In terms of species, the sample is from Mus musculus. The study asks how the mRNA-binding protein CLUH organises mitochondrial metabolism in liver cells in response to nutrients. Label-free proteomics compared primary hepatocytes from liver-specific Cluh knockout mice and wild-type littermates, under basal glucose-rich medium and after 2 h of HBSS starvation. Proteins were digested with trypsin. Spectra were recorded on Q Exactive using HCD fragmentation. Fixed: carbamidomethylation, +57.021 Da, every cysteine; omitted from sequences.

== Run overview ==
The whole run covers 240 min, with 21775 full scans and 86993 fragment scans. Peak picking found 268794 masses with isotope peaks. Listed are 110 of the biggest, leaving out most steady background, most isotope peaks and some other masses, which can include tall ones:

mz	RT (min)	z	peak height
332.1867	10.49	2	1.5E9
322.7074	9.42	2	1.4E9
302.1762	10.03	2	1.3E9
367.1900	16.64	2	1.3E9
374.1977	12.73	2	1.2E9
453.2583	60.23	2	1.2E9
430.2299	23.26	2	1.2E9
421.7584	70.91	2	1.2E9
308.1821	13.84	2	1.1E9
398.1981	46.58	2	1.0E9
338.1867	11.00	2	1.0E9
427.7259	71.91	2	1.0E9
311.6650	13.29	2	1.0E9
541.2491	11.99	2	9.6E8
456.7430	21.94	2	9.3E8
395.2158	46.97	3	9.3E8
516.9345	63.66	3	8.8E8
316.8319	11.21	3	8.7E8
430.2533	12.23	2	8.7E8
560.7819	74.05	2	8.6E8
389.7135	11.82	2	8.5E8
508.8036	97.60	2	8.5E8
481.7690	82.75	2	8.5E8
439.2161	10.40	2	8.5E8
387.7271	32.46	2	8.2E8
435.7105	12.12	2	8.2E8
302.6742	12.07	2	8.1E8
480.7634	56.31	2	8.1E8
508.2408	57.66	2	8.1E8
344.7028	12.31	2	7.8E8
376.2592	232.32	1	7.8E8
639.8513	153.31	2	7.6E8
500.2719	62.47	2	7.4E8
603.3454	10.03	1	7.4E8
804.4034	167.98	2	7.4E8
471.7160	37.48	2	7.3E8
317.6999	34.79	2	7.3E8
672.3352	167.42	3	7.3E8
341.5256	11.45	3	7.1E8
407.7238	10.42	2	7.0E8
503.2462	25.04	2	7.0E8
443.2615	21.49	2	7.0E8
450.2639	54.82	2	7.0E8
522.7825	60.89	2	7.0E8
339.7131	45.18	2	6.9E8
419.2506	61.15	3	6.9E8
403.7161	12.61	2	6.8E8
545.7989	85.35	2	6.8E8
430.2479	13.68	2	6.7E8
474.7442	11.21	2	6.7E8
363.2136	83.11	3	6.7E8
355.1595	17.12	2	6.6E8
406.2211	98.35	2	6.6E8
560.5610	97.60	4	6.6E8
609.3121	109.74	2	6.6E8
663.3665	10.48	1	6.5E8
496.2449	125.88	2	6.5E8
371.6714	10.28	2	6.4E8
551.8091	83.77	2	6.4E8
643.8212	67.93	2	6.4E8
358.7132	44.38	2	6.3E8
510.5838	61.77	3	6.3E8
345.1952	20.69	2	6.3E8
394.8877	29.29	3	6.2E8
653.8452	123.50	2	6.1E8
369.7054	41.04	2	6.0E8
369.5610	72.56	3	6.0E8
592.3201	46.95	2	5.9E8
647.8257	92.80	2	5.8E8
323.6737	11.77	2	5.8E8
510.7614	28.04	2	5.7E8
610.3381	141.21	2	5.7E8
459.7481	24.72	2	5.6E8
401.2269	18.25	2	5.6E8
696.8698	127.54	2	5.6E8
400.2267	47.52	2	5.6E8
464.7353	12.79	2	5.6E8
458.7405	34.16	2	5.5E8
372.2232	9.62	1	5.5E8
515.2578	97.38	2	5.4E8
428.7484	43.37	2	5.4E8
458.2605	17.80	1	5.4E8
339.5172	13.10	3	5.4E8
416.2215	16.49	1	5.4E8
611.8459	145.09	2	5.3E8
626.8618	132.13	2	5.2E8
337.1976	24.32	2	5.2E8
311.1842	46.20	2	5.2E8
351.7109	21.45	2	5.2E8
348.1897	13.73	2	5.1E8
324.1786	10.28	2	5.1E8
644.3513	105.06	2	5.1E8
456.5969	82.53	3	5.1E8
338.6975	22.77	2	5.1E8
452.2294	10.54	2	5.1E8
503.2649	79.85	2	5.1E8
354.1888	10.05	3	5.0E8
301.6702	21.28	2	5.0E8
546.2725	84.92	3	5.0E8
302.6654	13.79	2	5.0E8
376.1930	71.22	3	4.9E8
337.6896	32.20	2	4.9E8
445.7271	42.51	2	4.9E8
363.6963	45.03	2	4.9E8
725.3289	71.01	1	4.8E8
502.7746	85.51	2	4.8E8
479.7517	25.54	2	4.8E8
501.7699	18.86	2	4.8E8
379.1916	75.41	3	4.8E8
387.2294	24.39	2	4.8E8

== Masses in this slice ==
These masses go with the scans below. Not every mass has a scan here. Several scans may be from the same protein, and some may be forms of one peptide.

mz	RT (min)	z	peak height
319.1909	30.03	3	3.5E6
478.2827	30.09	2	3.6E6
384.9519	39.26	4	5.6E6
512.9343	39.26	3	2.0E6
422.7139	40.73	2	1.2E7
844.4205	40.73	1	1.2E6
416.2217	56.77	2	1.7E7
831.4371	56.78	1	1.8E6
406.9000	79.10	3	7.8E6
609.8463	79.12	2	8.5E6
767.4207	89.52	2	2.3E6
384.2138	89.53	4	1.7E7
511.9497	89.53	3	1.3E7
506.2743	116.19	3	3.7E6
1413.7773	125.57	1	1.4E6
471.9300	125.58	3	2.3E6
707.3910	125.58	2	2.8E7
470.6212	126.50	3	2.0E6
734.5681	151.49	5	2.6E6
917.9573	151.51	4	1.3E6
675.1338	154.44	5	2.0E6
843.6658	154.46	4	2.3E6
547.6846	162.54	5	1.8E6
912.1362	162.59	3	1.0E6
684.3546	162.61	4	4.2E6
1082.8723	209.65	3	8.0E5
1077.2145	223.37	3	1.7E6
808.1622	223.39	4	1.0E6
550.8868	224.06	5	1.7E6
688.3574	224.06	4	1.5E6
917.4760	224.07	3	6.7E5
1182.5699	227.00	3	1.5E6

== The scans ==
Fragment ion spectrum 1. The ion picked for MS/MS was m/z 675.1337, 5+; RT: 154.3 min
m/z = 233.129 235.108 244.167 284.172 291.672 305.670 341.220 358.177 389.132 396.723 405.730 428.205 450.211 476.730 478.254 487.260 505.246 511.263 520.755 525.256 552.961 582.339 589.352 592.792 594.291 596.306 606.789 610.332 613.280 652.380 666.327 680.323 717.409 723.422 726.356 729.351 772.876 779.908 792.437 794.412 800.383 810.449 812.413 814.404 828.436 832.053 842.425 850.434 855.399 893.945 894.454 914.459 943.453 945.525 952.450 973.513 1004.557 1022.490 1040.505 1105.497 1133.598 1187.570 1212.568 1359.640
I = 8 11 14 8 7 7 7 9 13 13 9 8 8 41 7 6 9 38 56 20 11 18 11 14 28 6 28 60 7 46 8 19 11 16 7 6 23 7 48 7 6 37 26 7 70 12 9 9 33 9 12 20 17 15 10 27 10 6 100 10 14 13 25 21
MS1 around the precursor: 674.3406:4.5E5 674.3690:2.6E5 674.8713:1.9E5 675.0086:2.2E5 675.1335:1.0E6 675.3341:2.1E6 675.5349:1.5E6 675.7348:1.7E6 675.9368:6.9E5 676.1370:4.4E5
Best hit: ERPQVLSYPGTGHYIEPPYFPMCPASLHK, probability 90%
Protein: Peroxisomal succinyl-coenzyme A thioesterase (Acot4, Q8BWN8)
What each peak is: 284.172 (y2) | 652.380 (y6) | 812.413 (y7) | 943.453 (y8) | 1040.505 (y9) | 520.755 (y9^2+) | 1187.570 (y10) | 594.291 (y10^2+) | 772.876 (y13^2+) | 893.945 (y15^2+) | 800.383 (y21^3+) | 511.263 (b4) | 610.332 (b5) | 305.670 (b5^2+) | 723.422 (b6) | 810.449 (b7) | 405.730 (b7^2+) | 973.513 (b8) | 487.260 (b8^2+) | 914.459 (b16^2+) | 1022.490 (y9-18) | 792.437 (b7-18) | 396.723 (b7-18^2+) | 478.254 (b8-18^2+) | 582.339 (a5) | 945.525 (a8) | 341.220 (QVL internal) | 358.177 (PPY internal) | 389.132 (PMC internal) | 450.211 (PGTGH internal) | 505.246 (PPYF internal) | 894.454 (y15^2+ iso1)

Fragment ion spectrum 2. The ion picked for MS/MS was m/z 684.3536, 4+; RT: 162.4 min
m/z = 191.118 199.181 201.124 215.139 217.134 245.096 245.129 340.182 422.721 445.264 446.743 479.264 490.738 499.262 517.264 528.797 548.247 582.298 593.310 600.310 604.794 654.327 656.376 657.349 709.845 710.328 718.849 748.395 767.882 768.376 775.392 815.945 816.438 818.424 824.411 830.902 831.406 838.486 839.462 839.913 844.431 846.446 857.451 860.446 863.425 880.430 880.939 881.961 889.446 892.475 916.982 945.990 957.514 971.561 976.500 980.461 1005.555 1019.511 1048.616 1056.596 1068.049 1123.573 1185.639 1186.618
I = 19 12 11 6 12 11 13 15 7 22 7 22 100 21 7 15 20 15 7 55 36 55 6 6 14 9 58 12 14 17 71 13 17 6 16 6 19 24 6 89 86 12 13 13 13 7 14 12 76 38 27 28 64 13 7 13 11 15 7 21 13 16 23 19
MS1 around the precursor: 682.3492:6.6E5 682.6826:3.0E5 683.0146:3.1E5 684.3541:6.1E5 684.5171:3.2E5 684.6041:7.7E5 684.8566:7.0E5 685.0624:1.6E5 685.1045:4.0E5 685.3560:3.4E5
Best hit: RDVQTPFLVELEVLDGHEPDGGRR, probability 99%
Protein: Peroxisomal succinyl-coenzyme A thioesterase (Acot4, Q8BWN8)
What each peak is: 445.264 (y4) | 657.349 (y6) | 980.461 (y9) | 490.738 (y9^2+) | 548.247 (y10^2+) | 604.794 (y11^2+) | 654.327 (y12^2+) | 718.849 (y13^2+) | 775.392 (y14^2+) | 517.264 (y14^3+) | 839.913 (y15^2+) | 889.446 (y16^2+) | 945.990 (y17^2+) | 1019.511 (y18^2+) | 1068.049 (y19^2+) | 499.262 (b4) | 600.310 (b5) | 844.431 (b7) | 422.721 (b7^2+) | 957.514 (b8) | 479.264 (b8^2+) | 1056.596 (b9) | 528.797 (b9^2+) | 1185.639 (b10) | 593.310 (b10^2+) | 768.376 (y7-18) | 709.845 (y13-18^2+) | 710.328 (y13-17^2+) | 830.902 (y15-18^2+) | 831.406 (y15-17^2+) | 880.939 (y16-17^2+) | 582.298 (b5-18) | 340.182 (b6-18^2+) | 816.438 (a7) | 217.134 (PF-28 internal) | 245.129 (PF internal)

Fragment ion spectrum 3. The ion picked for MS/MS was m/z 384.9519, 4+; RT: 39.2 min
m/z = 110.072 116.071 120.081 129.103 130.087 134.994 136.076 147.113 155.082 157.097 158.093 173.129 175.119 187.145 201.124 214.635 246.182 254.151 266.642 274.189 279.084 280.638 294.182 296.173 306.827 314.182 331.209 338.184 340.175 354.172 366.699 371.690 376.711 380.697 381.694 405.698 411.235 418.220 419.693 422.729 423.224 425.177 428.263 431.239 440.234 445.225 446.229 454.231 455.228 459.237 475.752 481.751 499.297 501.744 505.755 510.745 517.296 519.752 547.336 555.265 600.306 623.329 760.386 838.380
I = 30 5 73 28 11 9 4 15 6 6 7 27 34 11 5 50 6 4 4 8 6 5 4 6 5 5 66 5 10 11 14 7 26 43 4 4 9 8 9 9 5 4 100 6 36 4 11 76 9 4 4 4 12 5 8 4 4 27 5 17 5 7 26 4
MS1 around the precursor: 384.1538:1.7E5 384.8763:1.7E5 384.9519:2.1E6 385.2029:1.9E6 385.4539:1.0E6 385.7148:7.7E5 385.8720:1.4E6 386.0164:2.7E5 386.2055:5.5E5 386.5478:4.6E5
Best hit: TVHERHFMAPGVR, probability 99%
Protein: Peroxisomal succinyl-coenzyme A thioesterase (Acot4, Q8BWN8)
What each peak is: 175.119 (y1) | 274.189 (y2) | 331.209 (y3) | 428.263 (y4) | 214.635 (y4^2+) | 499.297 (y5) | 600.306 (y10^2+) | 446.229 (y11^3+) | 201.124 (b2) | 338.184 (b3) | 623.329 (b5) | 760.386 (b6) | 380.697 (b6^2+) | 454.231 (b7^2+) | 519.752 (b8^2+) | 555.265 (b9^2+) | 158.093 (y1-17) | 314.182 (y3-17) | 411.235 (y4-17) | 371.690 (b6-18^2+) | 445.225 (b7-18^2+) | 510.745 (b8-18^2+) | 173.129 (a2) | 129.103 (GV-28 internal) | 155.082 (PG internal) | 157.097 (GV internal) | 254.151 (PGV internal) | 110.072 (Imm-H) | 120.081 (Imm-F)

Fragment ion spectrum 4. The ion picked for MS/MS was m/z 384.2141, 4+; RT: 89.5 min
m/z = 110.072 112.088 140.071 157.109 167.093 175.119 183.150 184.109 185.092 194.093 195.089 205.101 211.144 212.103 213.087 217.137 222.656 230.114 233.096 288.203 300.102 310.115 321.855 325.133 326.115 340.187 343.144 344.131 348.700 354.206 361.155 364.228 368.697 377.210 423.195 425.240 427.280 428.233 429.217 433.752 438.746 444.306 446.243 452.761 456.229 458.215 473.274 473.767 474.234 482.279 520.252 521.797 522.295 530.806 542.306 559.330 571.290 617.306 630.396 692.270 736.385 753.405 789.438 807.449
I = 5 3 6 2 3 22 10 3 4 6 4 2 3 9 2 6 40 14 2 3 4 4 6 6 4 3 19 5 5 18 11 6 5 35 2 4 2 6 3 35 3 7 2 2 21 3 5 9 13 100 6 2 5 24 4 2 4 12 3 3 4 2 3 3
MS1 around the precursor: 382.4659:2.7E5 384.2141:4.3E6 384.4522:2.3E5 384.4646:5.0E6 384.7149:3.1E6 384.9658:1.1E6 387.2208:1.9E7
Best hit: QTMIPPLGHDLRR, probability 99%
Protein: Peroxisomal succinyl-coenzyme A thioesterase (Acot4, Q8BWN8)
What each peak is: 175.119 (y1) | 444.306 (y3) | 222.656 (y3^2+) | 559.330 (y4) | 348.700 (y5^2+) | 377.210 (y6^2+) | 433.752 (y7^2+) | 482.279 (y8^2+) | 321.855 (y8^3+) | 530.806 (y9^2+) | 354.206 (y9^3+) | 230.114 (b2) | 361.155 (b3) | 474.234 (b4) | 571.290 (b5) | 157.109 (y1-18) | 427.280 (y3-17) | 542.306 (y4-17) | 340.187 (y5-17^2+) | 736.385 (y6-17) | 368.697 (y6-17^2+) | 425.240 (y7-17^2+) | 473.274 (y8-18^2+) | 473.767 (y8-17^2+) | 521.797 (y9-18^2+) | 522.295 (y9-17^2+) | 212.103 (b2-18) | 213.087 (b2-17) | 343.144 (b3-18) | 344.131 (b3-17) | 456.229 (b4-18) | 446.243 (a4) | 167.093 (GH-28 internal) | 183.150 (IP-28 internal) | 195.089 (GH internal) | 205.101 (TM-28 internal) | 211.144 (IP internal) | 233.096 (TM internal) | 310.115 (GHD internal) | 520.252 (PLGHD internal) | 617.306 (PPLGHD internal) | 110.072 (Imm-H) | 112.088 (Imm-R-17)

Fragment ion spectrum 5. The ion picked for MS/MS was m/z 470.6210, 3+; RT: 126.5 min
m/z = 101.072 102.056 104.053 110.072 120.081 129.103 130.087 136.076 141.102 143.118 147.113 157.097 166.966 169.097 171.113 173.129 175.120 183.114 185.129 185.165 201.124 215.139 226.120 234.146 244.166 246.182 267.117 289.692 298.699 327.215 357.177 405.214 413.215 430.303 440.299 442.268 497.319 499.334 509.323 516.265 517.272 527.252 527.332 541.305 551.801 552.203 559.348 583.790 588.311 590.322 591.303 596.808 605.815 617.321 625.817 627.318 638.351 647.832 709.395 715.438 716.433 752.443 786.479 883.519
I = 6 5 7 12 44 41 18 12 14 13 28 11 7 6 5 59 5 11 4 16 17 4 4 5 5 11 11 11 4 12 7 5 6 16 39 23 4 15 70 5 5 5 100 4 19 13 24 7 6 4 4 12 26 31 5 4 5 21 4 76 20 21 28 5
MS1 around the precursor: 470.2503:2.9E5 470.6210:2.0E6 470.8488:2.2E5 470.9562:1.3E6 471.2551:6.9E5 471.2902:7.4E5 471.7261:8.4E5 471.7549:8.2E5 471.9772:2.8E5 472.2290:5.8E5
Best hit: unknown

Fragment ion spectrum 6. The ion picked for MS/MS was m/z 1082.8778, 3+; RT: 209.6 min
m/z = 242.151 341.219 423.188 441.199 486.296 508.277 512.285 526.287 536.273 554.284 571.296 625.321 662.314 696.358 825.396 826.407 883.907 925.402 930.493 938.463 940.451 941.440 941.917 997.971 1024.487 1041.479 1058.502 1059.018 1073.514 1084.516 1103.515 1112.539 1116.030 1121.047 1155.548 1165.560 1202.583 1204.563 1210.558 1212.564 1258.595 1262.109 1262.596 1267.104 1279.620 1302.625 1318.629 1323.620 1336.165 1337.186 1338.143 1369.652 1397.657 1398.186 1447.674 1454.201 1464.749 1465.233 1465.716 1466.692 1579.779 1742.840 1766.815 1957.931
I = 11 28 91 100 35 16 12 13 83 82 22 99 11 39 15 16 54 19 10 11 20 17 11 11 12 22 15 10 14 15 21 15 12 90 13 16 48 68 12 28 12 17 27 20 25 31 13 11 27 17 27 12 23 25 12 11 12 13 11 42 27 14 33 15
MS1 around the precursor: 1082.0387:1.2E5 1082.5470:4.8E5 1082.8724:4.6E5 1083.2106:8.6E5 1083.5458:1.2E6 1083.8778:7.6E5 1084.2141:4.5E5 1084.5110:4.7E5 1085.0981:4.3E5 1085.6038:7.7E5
Best hit: VAFSGILDIVDIRNDAVGGCENPSM(ox)IPIEK as its M+1 isotope, probability 85%; else VAFSGILDIVDIRNDAVGGCENP(ox)SMIPIEK as its M+1 isotope, probability 5%
Protein: Peroxisomal succinyl-coenzyme A thioesterase (Acot4, Q8BWN8)
What each peak is (first sequence): 486.296 (y4) | 930.493 (y8) | 1447.674 (y13) | 1058.502 (y19^2+) | 1116.030 (y20^2+) | 1165.560 (y21^2+) | 1279.620 (y23^2+) | 1336.165 (y24^2+) | 1464.749 (y27^2+)

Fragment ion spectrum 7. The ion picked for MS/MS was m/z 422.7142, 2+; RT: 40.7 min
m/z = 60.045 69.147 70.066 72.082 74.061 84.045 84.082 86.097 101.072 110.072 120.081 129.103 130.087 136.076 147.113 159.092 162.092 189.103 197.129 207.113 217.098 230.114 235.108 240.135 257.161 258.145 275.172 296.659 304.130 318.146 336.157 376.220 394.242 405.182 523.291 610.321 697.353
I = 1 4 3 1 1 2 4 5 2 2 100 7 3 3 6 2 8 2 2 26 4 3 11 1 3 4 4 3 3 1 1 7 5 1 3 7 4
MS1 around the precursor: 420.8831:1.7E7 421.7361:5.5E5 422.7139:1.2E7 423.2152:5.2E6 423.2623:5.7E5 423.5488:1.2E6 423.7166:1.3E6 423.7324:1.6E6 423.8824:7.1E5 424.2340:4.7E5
Best hit: FSSFTQK, probability 99%
Protein: Cytochrome c oxidase subunit 7A2-like, mitochondrial (Cox7a2l, Q61387)
What each peak is: 147.113 (y1) | 275.172 (y2) | 376.220 (y3) | 523.291 (y4) | 610.321 (y5) | 697.353 (y6) | 235.108 (b2) | 129.103 (y1-18) | 130.087 (y1-17) | 257.161 (y2-18) | 258.145 (y2-17) | 296.659 (y5-18^2+) | 217.098 (b2-18) | 304.130 (b3-18) | 207.113 (a2) | 230.114 (TQ internal) | 318.146 (SFT-18 internal) | 336.157 (SFT internal) | 60.045 (Imm-S) | 74.061 (Imm-T) | 84.045 (Imm-Q-17) | 84.082 (Imm-K-17) | 101.072 (Imm-Q) | 120.081 (Imm-F)

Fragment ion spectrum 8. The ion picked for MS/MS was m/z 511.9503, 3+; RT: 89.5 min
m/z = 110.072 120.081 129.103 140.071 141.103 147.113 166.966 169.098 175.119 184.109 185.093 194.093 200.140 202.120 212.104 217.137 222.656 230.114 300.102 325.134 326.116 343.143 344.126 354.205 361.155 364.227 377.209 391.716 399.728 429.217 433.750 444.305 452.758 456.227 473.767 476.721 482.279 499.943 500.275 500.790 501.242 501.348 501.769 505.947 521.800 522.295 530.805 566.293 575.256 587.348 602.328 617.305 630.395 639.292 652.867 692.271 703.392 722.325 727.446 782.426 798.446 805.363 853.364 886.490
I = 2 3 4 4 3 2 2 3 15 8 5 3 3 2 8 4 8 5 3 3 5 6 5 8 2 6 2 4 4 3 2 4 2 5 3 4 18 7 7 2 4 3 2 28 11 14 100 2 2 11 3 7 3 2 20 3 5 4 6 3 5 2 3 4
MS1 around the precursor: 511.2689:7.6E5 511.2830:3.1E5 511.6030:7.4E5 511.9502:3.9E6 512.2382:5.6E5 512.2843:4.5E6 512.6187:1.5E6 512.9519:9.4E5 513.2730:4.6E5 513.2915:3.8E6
Same neutral mass as scan 4, at another charge and at about the same time. The peaks in common include that scan's b3, y1, y3, y3^2+, y6^2+, y7^2+, y8^2+ and y9^2+.
Best hit: QTMIPPLGHDLRR, probability 99%
Protein: Peroxisomal succinyl-coenzyme A thioesterase (Acot4, Q8BWN8)
What each peak is: 175.119 (y1) | 444.305 (y3) | 222.656 (y3^2+) | 377.209 (y6^2+) | 433.750 (y7^2+) | 482.279 (y8^2+) | 530.805 (y9^2+) | 587.348 (y10^2+) | 652.867 (y11^2+) | 703.392 (y12^2+) | 230.114 (b2) | 361.155 (b3) | 473.767 (y8-17^2+) | 521.800 (y9-18^2+) | 522.295 (y9-17^2+) | 212.104 (b2-18) | 343.143 (b3-18) | 344.126 (b3-17) | 456.227 (b4-18) | 202.120 (a2) | 505.947 (precursor-18^3+) | 617.305 (PPLGHD internal) | 110.072 (Imm-H)
Likely also present: KM(ox)WDDLPEVVRK (3+, m/z 511.27): 147.113 (y1) | 630.395 (y5) | 692.271 (b5) | 727.446 (y6) | 805.363 (b6)

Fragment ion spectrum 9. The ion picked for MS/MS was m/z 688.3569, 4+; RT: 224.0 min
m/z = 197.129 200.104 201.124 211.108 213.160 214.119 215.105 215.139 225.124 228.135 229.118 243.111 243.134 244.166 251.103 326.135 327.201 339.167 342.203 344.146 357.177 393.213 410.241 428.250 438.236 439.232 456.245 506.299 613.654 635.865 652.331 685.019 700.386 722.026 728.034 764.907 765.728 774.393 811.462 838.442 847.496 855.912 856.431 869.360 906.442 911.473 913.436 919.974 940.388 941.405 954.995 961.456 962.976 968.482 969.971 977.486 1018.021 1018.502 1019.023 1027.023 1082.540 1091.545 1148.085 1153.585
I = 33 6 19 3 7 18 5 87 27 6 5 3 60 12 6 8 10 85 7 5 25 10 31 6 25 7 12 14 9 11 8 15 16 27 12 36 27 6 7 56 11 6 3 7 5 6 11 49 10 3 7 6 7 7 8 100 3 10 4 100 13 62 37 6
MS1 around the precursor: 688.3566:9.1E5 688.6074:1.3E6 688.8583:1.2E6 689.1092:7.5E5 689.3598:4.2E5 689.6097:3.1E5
Best hit: ELNVIEVDYFEEAVRYMLRHPK, probability 99%
Protein: Peroxisomal succinyl-coenzyme A thioesterase (Acot4, Q8BWN8)
What each peak is: 244.166 (y2) | 635.865 (y10^2+) | 700.386 (y11^2+) | 764.907 (y12^2+) | 838.442 (y13^2+) | 919.974 (y14^2+) | 613.654 (y14^3+) | 977.486 (y15^2+) | 1027.023 (y16^2+) | 685.019 (y16^3+) | 1091.545 (y17^2+) | 728.034 (y17^3+) | 1148.085 (y18^2+) | 765.728 (y18^3+) | 243.134 (b2) | 357.177 (b3) | 456.245 (b4) | 968.482 (y15-18^2+) | 1018.021 (y16-18^2+) | 1018.502 (y16-17^2+) | 1082.540 (y17-18^2+) | 225.124 (b2-18) | 339.167 (b3-18) | 438.236 (b4-18) | 215.139 (a2) | 428.250 (a4) | 201.124 (EV-28 internal) | 211.108 (EV-18 internal) | 213.160 (VI internal) | 214.119 (NV internal) | 215.105 (VD internal) | 228.135 (LN internal) | 229.118 (EV internal) | 326.135 (EVD-18 internal) | 327.201 (LNV internal) | 342.203 (VIE internal) | 344.146 (EVD internal)

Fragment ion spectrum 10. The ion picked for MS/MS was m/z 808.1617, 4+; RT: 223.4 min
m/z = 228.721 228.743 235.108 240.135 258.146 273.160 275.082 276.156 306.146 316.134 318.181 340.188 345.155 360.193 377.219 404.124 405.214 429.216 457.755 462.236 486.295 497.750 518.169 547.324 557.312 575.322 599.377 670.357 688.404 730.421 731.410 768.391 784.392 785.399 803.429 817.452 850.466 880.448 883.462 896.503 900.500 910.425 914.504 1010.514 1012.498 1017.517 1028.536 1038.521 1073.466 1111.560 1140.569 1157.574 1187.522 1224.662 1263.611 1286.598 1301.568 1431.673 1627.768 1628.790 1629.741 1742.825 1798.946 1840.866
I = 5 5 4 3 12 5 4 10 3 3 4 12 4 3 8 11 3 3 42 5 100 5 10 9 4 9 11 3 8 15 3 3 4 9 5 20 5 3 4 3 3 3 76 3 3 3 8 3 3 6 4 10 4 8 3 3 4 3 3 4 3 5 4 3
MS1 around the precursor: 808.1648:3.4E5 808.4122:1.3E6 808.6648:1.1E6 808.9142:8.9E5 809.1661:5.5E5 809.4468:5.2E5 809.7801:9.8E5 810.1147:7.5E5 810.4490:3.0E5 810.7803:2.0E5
Best hit: VAFSGILDIVDIRNDAVGGCENPSMIPIEK, probability 99%
Protein: Peroxisomal succinyl-coenzyme A thioesterase (Acot4, Q8BWN8)
What each peak is: 276.156 (y2) | 486.295 (y4) | 599.377 (y5) | 730.421 (y6) | 817.452 (y7) | 914.504 (y8) | 457.755 (y8^2+) | 1028.536 (y9) | 1157.574 (y10) | 1431.673 (y13) | 318.181 (b3) | 405.214 (b4) | 462.236 (b5) | 575.322 (b6) | 688.404 (b7) | 803.429 (b8) | 850.466 (b16^2+) | 258.146 (y2-18) | 896.503 (y8-18) | 1140.569 (y10-17) | 557.312 (b6-18) | 377.219 (a4) | 547.324 (a6) | 235.108 (FS internal) | 275.082 (GGC internal) | 306.146 (AFS internal) | 316.134 (PSM internal) | 340.188 (PIE internal) | 404.124 (CEN internal) | 429.216 (PSMI internal)

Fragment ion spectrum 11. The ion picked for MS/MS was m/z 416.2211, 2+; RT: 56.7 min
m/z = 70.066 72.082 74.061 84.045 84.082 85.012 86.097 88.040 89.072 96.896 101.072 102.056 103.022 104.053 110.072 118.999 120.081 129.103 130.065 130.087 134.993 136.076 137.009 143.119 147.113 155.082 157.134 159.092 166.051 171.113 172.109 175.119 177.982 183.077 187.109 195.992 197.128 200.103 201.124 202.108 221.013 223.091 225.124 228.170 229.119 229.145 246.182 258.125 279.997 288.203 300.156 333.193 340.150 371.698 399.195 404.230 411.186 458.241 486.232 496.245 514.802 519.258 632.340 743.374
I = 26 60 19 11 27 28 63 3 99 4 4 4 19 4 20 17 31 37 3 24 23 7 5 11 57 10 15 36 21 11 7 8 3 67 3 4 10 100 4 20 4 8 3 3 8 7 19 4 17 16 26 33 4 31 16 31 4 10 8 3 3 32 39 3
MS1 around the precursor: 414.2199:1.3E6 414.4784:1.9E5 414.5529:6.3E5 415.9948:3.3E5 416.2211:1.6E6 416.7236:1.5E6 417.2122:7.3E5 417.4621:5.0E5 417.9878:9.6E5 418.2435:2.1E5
Best hit: AQIDAWK, probability 99%
Protein: Peroxisomal succinyl-coenzyme A thioesterase (Acot4, Q8BWN8)
What each peak is: 147.113 (y1) | 333.193 (y2) | 404.230 (y3) | 519.258 (y4) | 632.340 (y5) | 200.103 (b2) | 129.103 (y1-18) | 130.087 (y1-17) | 743.374 (y6-17) | 371.698 (y6-18^2+) | 183.077 (b2-17) | 411.186 (b4-17) | 172.109 (a2) | 201.124 (ID-28 internal) | 229.119 (ID internal) | 258.125 (AW internal) | 300.156 (IDA internal) | 84.045 (Imm-Q-17) | 84.082 (Imm-K-17) | 86.097 (Imm-L/I) | 88.040 (Imm-D) | 101.072 (Imm-Q) | 159.092 (Imm-W)

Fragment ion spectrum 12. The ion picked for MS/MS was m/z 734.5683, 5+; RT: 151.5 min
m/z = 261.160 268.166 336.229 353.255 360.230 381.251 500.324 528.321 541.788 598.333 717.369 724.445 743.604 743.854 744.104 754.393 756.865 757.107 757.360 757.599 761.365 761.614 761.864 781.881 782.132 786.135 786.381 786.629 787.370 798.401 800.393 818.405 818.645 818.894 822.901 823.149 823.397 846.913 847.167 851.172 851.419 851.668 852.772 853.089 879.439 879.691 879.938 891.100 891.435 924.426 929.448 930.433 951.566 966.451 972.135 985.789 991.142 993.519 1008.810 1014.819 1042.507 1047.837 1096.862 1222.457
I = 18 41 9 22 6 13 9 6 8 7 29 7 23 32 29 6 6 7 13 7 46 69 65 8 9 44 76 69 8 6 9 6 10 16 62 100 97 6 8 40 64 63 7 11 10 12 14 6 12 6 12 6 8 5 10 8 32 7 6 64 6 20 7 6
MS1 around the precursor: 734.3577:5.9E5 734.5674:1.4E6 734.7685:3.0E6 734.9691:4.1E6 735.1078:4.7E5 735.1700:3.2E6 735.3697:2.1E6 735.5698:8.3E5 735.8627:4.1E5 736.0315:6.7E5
Best hit: GPILFVAGQDDHCWRSELYTQIASDRLQAHGK, probability 90%
Protein: Peroxisomal succinyl-coenzyme A thioesterase (Acot4, Q8BWN8)
What each peak is: 541.788 (y10^2+) | 598.333 (y11^2+) | 891.100 (y22^3+) | 929.448 (y23^3+) | 972.135 (y24^3+) | 991.142 (y25^3+) | 1014.819 (y26^3+) | 1047.837 (y27^3+) | 1096.862 (y28^3+) | 268.166 (b3) | 381.251 (b4) | 528.321 (b5) | 993.519 (y9-18) | 353.255 (a4) | 500.324 (a5) | 891.435 (y22^3+ iso1)

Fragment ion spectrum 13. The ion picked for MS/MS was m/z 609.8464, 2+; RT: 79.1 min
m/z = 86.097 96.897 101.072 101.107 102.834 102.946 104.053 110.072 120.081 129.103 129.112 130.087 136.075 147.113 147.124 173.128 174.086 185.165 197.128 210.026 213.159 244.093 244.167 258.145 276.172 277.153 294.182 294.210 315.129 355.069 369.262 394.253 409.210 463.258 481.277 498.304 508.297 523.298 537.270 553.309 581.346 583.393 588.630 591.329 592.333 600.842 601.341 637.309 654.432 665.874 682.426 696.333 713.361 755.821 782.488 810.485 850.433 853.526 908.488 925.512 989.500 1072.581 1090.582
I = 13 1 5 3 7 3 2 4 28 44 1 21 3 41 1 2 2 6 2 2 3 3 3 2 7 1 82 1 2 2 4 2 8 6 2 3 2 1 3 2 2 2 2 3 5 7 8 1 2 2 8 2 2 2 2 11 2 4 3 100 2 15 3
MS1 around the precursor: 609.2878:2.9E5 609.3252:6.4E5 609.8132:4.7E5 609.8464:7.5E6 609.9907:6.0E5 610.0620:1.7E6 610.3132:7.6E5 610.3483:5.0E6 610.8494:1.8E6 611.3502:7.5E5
Best hit: LVREIAQDFK, probability 99%
Protein: Histone H3.2 (H3c2, P84228) (or a close relative)
What each peak is: 147.113 (y1) | 294.182 (y2) | 409.210 (y3) | 537.270 (y4) | 850.433 (y7) | 553.309 (y9^2+) | 213.159 (b2) | 369.262 (b3) | 498.304 (b4) | 682.426 (b6) | 810.485 (b7) | 925.512 (b8) | 463.258 (b8^2+) | 1072.581 (b9) | 129.103 (y1-18) | 130.087 (y1-17) | 276.172 (y2-18) | 277.153 (y2-17) | 989.500 (y8-17) | 481.277 (b4-17) | 908.488 (b8-17) | 185.165 (a2) | 654.432 (a6) | 782.488 (a7) | 600.842 (precursor-18^2+) | 244.093 (QD internal) | 315.129 (AQD internal) | 86.097 (Imm-L/I) | 101.072 (Imm-Q) | 101.107 (Imm-K) | 120.081 (Imm-F) | 129.112 (Imm-R) | 601.341 (precursor-18^2+ iso1)

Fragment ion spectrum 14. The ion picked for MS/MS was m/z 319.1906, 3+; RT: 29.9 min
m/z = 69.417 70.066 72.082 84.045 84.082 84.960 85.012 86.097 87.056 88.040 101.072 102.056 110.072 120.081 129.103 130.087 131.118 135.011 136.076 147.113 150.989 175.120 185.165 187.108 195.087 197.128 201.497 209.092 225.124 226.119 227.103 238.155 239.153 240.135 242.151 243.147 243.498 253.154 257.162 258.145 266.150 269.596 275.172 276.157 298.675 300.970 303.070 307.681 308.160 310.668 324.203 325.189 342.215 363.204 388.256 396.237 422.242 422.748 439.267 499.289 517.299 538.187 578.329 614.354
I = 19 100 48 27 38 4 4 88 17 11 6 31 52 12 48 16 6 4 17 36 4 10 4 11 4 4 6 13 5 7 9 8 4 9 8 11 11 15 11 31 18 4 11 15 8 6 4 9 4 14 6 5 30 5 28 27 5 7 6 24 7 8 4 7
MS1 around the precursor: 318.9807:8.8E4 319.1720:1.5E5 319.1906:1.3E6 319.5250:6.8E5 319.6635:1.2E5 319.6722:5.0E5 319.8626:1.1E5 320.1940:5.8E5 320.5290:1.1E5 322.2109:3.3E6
Best hit: NKVPELQK, probability 99%
Protein: Cytochrome c oxidase subunit 7A2-like, mitochondrial (Cox7a2l, Q61387)
What each peak is: 147.113 (y1) | 275.172 (y2) | 388.256 (y3) | 517.299 (y4) | 614.354 (y5) | 307.681 (y5^2+) | 243.147 (b2) | 342.215 (b3) | 439.267 (b4) | 129.103 (y1-18) | 130.087 (y1-17) | 257.162 (y2-18) | 258.145 (y2-17) | 499.289 (y4-18) | 298.675 (y5-18^2+) | 226.119 (b2-17) | 324.203 (b3-18) | 325.189 (b3-17) | 422.242 (b4-17) | 87.056 (a1) | 197.128 (VP internal) | 209.092 (PE-18 internal) | 227.103 (PE internal) | 242.151 (LQ internal) | 70.066 (Imm-P) | 72.082 (Imm-V) | 84.045 (Imm-E-18) | 84.082 (Imm-K-17) | 86.097 (Imm-L/I) | 101.072 (Imm-Q) | 102.056 (Imm-E)

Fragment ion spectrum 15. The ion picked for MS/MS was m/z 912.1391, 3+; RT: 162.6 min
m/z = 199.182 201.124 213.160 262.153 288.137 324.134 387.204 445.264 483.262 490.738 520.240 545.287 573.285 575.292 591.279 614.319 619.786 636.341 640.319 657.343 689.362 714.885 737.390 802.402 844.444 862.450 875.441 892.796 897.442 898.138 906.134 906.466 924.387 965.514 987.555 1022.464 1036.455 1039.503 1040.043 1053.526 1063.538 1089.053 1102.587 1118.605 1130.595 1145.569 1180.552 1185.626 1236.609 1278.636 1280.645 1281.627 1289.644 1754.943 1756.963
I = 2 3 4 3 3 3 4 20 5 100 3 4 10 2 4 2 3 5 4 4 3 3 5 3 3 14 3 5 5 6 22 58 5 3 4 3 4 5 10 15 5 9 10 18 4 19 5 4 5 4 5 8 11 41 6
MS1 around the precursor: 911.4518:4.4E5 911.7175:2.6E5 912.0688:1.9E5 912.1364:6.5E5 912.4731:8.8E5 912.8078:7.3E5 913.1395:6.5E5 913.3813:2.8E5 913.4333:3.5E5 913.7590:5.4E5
The same neutral mass as scan 2, at another charge and at about the same time. Recurring here: scan 2's b7, b10, y4, y6 and y9^2+.
Best hit: RDVQTPFLVELEVLDGHEPDGGRR, probability 90%
Protein: Peroxisomal succinyl-coenzyme A thioesterase (Acot4, Q8BWN8)
What each peak is: 445.264 (y4) | 657.343 (y6) | 490.738 (y9^2+) | 1289.644 (y23^2+) | 844.444 (b7) | 1185.626 (b10) | 1754.943 (b15) | 1145.569 (b20^2+) | 1280.645 (b23^2+) | 640.319 (y6-17) | 906.134 (precursor-18^3+) | 213.160 (LV internal) | 906.466 (precursor-18^3+ iso1)

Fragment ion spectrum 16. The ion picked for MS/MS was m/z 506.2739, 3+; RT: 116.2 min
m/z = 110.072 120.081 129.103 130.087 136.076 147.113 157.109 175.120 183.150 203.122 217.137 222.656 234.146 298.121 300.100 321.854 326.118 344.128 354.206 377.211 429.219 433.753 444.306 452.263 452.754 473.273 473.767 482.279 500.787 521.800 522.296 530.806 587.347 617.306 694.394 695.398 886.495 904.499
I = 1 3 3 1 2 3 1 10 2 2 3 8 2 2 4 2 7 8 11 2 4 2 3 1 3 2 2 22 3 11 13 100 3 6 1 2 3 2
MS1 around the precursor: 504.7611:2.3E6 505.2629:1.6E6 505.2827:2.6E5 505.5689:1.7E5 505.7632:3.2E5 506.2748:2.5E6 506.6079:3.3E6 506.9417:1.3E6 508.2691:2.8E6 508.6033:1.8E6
Against scan 4, this peptide measures about 17.03 Da lighter. Shared peaks include scan 4's y1, y3, y3^2+, y6^2+, y7^2+, y8^2+ and y9^2+. Shifted by that mass: that scan's b3 to 344.128.
Best hit: (pyro)-QTMIPPLGHDLRR, probability 99%
Protein: Peroxisomal succinyl-coenzyme A thioesterase (Acot4, Q8BWN8)
What each peak is: 175.120 (y1) | 444.306 (y3) | 222.656 (y3^2+) | 377.211 (y6^2+) | 433.753 (y7^2+) | 482.279 (y8^2+) | 530.806 (y9^2+) | 587.347 (y10^2+) | 344.128 (b3) | 157.109 (y1-18) | 473.273 (y8-18^2+) | 473.767 (y8-17^2+) | 521.800 (y9-18^2+) | 522.296 (y9-17^2+) | 694.394 (y12-18^2+) | 326.118 (b3-18) | 617.306 (PPLGHD internal) | 110.072 (Imm-H)

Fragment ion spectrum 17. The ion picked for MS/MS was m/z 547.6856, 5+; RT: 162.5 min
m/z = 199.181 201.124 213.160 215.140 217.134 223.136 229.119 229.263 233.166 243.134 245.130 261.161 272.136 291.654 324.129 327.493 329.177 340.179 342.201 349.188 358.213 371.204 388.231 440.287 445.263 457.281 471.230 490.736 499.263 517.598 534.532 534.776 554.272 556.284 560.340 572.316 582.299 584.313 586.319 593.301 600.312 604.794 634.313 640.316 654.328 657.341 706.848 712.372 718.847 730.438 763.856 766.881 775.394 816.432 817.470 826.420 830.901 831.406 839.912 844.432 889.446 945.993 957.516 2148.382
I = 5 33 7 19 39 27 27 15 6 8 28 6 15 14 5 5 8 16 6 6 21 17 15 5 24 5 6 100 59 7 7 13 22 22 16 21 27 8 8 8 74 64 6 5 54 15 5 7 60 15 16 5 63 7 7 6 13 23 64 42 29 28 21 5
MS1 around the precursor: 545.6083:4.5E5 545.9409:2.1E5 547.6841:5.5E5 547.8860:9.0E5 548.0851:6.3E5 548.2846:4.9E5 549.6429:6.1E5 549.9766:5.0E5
The same neutral mass as scan 15, at another charge and at about the same time. The peaks in common include scan 15's b7, y4, y6 and y9^2+.
Best hit: RDVQTPFLVELEVLDGHEPDGGRR, probability 99%
Protein: Peroxisomal succinyl-coenzyme A thioesterase (Acot4, Q8BWN8)
What each peak is: 445.263 (y4) | 223.136 (y4^2+) | 657.341 (y6) | 329.177 (y6^2+) | 490.736 (y9^2+) | 327.493 (y9^3+) | 604.794 (y11^2+) | 654.328 (y12^2+) | 718.847 (y13^2+) | 775.394 (y14^2+) | 839.912 (y15^2+) | 889.446 (y16^2+) | 593.301 (y16^3+) | 945.993 (y17^2+) | 712.372 (y19^3+) | 272.136 (b2) | 371.204 (b3) | 499.263 (b4) | 600.312 (b5) | 349.188 (b6^2+) | 844.432 (b7) | 957.516 (b8) | 640.316 (y6-17) | 766.881 (y14-17^2+) | 830.901 (y15-18^2+) | 831.406 (y15-17^2+) | 582.299 (b5-18) | 291.654 (b5-18^2+) | 340.179 (b6-18^2+) | 826.420 (b7-18) | 584.313 (b10-18^2+) | 572.316 (a5) | 201.124 (VE-28 internal) | 213.160 (LV internal) | 215.140 (EL-28 internal) | 217.134 (PF-28 internal) | 229.119 (VE internal) | 233.166 (FL-28 internal) | 243.134 (EL internal) | 245.130 (PF internal) | 261.161 (FL internal) | 324.129 (GHE internal) | 342.201 (LVE internal) | 358.213 (PFL internal) | 457.281 (PFLV internal)

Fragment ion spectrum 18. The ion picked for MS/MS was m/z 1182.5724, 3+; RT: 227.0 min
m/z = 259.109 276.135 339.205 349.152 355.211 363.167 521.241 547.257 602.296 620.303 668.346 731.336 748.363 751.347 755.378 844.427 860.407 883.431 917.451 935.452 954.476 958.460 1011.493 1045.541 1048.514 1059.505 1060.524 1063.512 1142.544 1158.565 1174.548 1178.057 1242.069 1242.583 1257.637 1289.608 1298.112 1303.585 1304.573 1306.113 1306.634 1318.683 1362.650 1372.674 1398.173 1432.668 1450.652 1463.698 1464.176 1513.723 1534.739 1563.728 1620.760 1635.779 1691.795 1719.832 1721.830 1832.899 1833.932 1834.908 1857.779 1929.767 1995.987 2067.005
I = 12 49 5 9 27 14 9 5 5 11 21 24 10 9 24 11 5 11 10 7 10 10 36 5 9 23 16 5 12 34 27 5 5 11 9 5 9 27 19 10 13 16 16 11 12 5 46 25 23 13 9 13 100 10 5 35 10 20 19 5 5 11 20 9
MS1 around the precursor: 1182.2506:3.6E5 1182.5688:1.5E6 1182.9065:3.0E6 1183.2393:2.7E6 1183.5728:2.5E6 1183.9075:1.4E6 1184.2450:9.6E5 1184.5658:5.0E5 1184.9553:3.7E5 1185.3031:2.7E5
Best hit: unassigned

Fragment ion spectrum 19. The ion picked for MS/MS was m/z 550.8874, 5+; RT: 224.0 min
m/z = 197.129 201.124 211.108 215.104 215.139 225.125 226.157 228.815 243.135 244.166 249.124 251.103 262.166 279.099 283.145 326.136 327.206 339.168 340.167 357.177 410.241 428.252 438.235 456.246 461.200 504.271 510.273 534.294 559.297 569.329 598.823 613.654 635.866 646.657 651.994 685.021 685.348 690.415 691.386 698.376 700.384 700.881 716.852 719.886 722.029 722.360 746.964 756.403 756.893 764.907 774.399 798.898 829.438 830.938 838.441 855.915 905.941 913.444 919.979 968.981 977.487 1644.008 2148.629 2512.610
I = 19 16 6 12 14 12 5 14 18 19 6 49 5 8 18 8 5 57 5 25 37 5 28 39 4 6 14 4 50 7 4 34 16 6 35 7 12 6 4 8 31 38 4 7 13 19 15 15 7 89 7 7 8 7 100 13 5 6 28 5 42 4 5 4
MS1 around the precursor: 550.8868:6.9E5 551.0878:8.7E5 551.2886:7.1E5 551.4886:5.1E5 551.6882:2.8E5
Same neutral mass as scan 9, at another charge and at about the same time. Recurring here: that scan's y10^2+, y11^2+, y12^2+, y13^2+, y14^2+, y14^3+, y15^2+ and y16^3+.
Best hit: ELNVIEVDYFEEAVRYMLRHPK, probability 99%
Protein: Peroxisomal succinyl-coenzyme A thioesterase (Acot4, Q8BWN8)
What each peak is: 244.166 (y2) | 635.866 (y10^2+) | 700.384 (y11^2+) | 764.907 (y12^2+) | 510.273 (y12^3+) | 838.441 (y13^2+) | 559.297 (y13^3+) | 919.979 (y14^2+) | 613.654 (y14^3+) | 977.487 (y15^2+) | 651.994 (y15^3+) | 685.021 (y16^3+) | 243.135 (b2) | 357.177 (b3) | 456.246 (b4) | 569.329 (b5) | 698.376 (b6) | 226.157 (y2-18) | 691.386 (y11-18^2+) | 829.438 (y13-18^2+) | 968.981 (y15-17^2+) | 225.125 (b2-18) | 339.168 (b3-18) | 438.235 (b4-18) | 215.139 (a2) | 428.252 (a4) | 215.104 (VD internal) | 251.103 (DY-28 internal) | 279.099 (DY internal) | 700.881 (y11^2+ iso1)

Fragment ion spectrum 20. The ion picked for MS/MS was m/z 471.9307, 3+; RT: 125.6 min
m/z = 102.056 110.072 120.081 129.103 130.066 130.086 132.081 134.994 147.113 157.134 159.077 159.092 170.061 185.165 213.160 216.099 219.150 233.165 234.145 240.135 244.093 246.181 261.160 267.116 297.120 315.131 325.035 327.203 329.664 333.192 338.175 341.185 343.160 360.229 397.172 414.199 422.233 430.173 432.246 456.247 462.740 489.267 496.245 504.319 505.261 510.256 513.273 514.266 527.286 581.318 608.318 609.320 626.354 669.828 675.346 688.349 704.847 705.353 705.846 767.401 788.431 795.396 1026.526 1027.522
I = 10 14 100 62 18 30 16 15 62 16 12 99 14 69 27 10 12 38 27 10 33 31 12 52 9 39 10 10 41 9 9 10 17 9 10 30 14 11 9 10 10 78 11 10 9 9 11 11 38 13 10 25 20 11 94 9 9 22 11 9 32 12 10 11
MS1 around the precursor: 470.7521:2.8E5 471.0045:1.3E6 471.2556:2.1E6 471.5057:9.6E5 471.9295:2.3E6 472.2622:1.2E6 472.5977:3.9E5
Best hit: IVNEAVIWGGEVK, probability 99%
Protein: Peroxisomal succinyl-coenzyme A thioesterase (Acot4, Q8BWN8)
What each peak is: 147.113 (y1) | 246.181 (y2) | 432.246 (y4) | 489.267 (y5) | 675.346 (y6) | 338.175 (y6^2+) | 788.431 (y7) | 213.160 (b2) | 327.203 (b3) | 456.247 (b4) | 527.286 (b5) | 626.354 (b6) | 129.103 (y1-18) | 130.086 (y1-17) | 329.664 (y6-17^2+) | 510.256 (b5-17) | 609.320 (b6-17) | 185.165 (a2) | 216.099 (NE-28 internal) | 244.093 (NE internal) | 297.120 (NEA-18 internal) | 315.131 (NEA internal) | 343.160 (VNE internal) | 414.199 (VNEA internal) | 430.173 (WGGE internal) | 102.056 (Imm-E) | 159.092 (Imm-W)

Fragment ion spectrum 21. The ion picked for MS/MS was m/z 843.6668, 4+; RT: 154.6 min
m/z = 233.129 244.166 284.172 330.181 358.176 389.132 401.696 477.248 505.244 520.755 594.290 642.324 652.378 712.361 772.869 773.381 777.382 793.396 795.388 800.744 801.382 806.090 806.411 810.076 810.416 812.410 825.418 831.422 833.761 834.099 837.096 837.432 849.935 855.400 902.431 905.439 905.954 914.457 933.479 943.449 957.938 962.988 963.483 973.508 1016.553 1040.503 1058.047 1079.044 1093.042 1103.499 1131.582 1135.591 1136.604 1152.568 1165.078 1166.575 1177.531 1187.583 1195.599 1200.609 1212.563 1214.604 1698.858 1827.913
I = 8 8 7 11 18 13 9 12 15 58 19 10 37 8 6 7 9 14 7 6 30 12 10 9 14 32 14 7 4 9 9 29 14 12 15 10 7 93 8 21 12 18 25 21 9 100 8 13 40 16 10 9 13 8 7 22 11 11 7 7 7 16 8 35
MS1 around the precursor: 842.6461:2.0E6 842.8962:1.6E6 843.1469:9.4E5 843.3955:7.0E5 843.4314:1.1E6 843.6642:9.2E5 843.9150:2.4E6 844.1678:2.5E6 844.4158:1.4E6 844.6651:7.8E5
The same neutral mass as scan 1, at another charge and at about the same time. Recurring here: scan 1's y6, y7, y8, y9, y9^2+, y10, y10^2+ and y13^2+.
Best hit: ERPQVLSYPGTGHYIEPPYFPMCPASLHK, probability 90%
Protein: Peroxisomal succinyl-coenzyme A thioesterase (Acot4, Q8BWN8)
What each peak is: 284.172 (y2) | 652.378 (y6) | 812.410 (y7) | 943.449 (y8) | 1040.503 (y9) | 520.755 (y9^2+) | 1187.583 (y10) | 594.290 (y10^2+) | 772.869 (y13^2+) | 973.508 (b8) | 793.396 (b14^2+) | 1698.858 (b15) | 849.935 (b15^2+) | 1827.913 (b16) | 914.457 (b16^2+) | 962.988 (b17^2+) | 642.324 (b17^3+) | 1093.042 (b19^2+) | 1166.575 (b20^2+) | 795.388 (y7-17) | 358.176 (PPY internal) | 389.132 (PMC internal) | 505.244 (PPYF internal) | 963.483 (b17^2+ iso1)

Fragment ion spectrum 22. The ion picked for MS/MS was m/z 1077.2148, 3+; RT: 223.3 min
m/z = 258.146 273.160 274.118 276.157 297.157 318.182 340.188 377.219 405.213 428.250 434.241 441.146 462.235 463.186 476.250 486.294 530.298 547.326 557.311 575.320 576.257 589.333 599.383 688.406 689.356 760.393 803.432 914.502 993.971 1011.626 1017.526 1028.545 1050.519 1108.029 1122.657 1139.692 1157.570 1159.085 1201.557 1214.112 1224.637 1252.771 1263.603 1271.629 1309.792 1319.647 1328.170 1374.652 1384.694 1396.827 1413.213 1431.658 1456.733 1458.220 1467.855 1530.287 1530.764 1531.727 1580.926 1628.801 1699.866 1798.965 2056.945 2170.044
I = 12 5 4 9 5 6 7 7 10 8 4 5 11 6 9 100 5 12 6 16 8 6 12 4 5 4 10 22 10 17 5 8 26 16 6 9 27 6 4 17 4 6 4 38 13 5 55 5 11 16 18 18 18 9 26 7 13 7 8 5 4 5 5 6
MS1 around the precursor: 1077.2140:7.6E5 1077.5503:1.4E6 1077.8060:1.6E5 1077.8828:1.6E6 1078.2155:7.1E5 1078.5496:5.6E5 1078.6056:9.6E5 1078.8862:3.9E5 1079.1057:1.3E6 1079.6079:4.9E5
The same neutral mass as scan 10, at another charge and at about the same time. Shared peaks include that scan's b7, b8, y2, y4, y5, y8, y9 and y13.
Best hit: VAFSGILDIVDIRNDAVGGCENPSMIPIEK, probability 99%
Protein: Peroxisomal succinyl-coenzyme A thioesterase (Acot4, Q8BWN8)
What each peak is: 276.157 (y2) | 486.294 (y4) | 599.383 (y5) | 914.502 (y8) | 1028.545 (y9) | 1374.652 (y12) | 1431.658 (y13) | 993.971 (y18^2+) | 1050.519 (y19^2+) | 1108.029 (y20^2+) | 1214.112 (y22^2+) | 1271.629 (y23^2+) | 1328.170 (y24^2+) | 1384.694 (y25^2+) | 1413.213 (y26^2+) | 1456.733 (y27^2+) | 1530.287 (y28^2+) | 318.182 (b3) | 405.213 (b4) | 462.235 (b5) | 575.320 (b6) | 688.406 (b7) | 803.432 (b8) | 1798.965 (b17) | 258.146 (y2-18) | 1319.647 (y24-17^2+) | 557.311 (b6-18) | 377.219 (a4) | 434.241 (a5) | 547.326 (a6) | 340.188 (PIE internal)

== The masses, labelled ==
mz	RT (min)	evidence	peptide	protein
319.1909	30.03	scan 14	NKVPELQK	Cox7a2l
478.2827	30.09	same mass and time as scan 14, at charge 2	NKVPELQK	Cox7a2l
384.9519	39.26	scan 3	TVHERHFMAPGVR	Acot4
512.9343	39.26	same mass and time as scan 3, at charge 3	TVHERHFMAPGVR	Acot4
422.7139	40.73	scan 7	FSSFTQK	Cox7a2l
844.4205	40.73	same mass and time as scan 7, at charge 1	FSSFTQK	Cox7a2l
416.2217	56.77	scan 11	AQIDAWK	Acot4
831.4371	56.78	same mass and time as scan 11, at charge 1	AQIDAWK	Acot4
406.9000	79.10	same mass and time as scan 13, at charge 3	LVREIAQDFK	H3c2 (or a close relative)
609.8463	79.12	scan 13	LVREIAQDFK	H3c2 (or a close relative)
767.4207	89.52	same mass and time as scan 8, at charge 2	QTMIPPLGHDLRR	Acot4
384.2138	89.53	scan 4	QTMIPPLGHDLRR	Acot4
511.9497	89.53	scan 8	QTMIPPLGHDLRR	Acot4
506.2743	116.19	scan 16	(pyro)-QTMIPPLGHDLRR	Acot4
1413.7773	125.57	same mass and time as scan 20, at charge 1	IVNEAVIWGGEVK	Acot4
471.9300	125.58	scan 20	IVNEAVIWGGEVK	Acot4
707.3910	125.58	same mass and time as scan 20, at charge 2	IVNEAVIWGGEVK	Acot4
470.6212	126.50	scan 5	not assigned	-
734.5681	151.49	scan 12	GPILFVAGQDDHCWRSELYTQIASDRLQAHGK	Acot4
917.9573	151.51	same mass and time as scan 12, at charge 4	GPILFVAGQDDHCWRSELYTQIASDRLQAHGK	Acot4
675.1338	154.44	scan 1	ERPQVLSYPGTGHYIEPPYFPMCPASLHK	Acot4
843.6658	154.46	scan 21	ERPQVLSYPGTGHYIEPPYFPMCPASLHK	Acot4
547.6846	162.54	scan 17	RDVQTPFLVELEVLDGHEPDGGRR	Acot4
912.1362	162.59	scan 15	RDVQTPFLVELEVLDGHEPDGGRR	Acot4
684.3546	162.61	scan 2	RDVQTPFLVELEVLDGHEPDGGRR	Acot4
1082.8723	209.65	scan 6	VAFSGILDIVDIRNDAVGGCENPSM(ox)IPIEK as its M+1 isotope (site uncertain)	Acot4
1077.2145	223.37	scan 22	VAFSGILDIVDIRNDAVGGCENPSMIPIEK	Acot4
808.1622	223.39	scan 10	VAFSGILDIVDIRNDAVGGCENPSMIPIEK	Acot4
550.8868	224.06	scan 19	ELNVIEVDYFEEAVRYMLRHPK	Acot4
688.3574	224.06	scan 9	ELNVIEVDYFEEAVRYMLRHPK	Acot4
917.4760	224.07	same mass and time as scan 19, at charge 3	ELNVIEVDYFEEAVRYMLRHPK	Acot4
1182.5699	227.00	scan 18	not assigned	-

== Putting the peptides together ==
- Scans 1, 2, 3, 4, 6, 8, 9, 10, 11, 12, 15, 16, 17, 19, 20, 21 and 22: 9 peptides of Peroxisomal succinyl-coenzyme A thioesterase (Acot4, Q8BWN8). These scans cover residues 96-119, 123-135, 199-220, 269-281, 284-313, 316-389 and 394-400 of its 421 residues.
- Scans 7 and 14: 2 peptides of Cytochrome c oxidase subunit 7A2-like, mitochondrial (Cox7a2l, Q61387). These scans cover residues 5-11 and 57-64 of its 111 residues.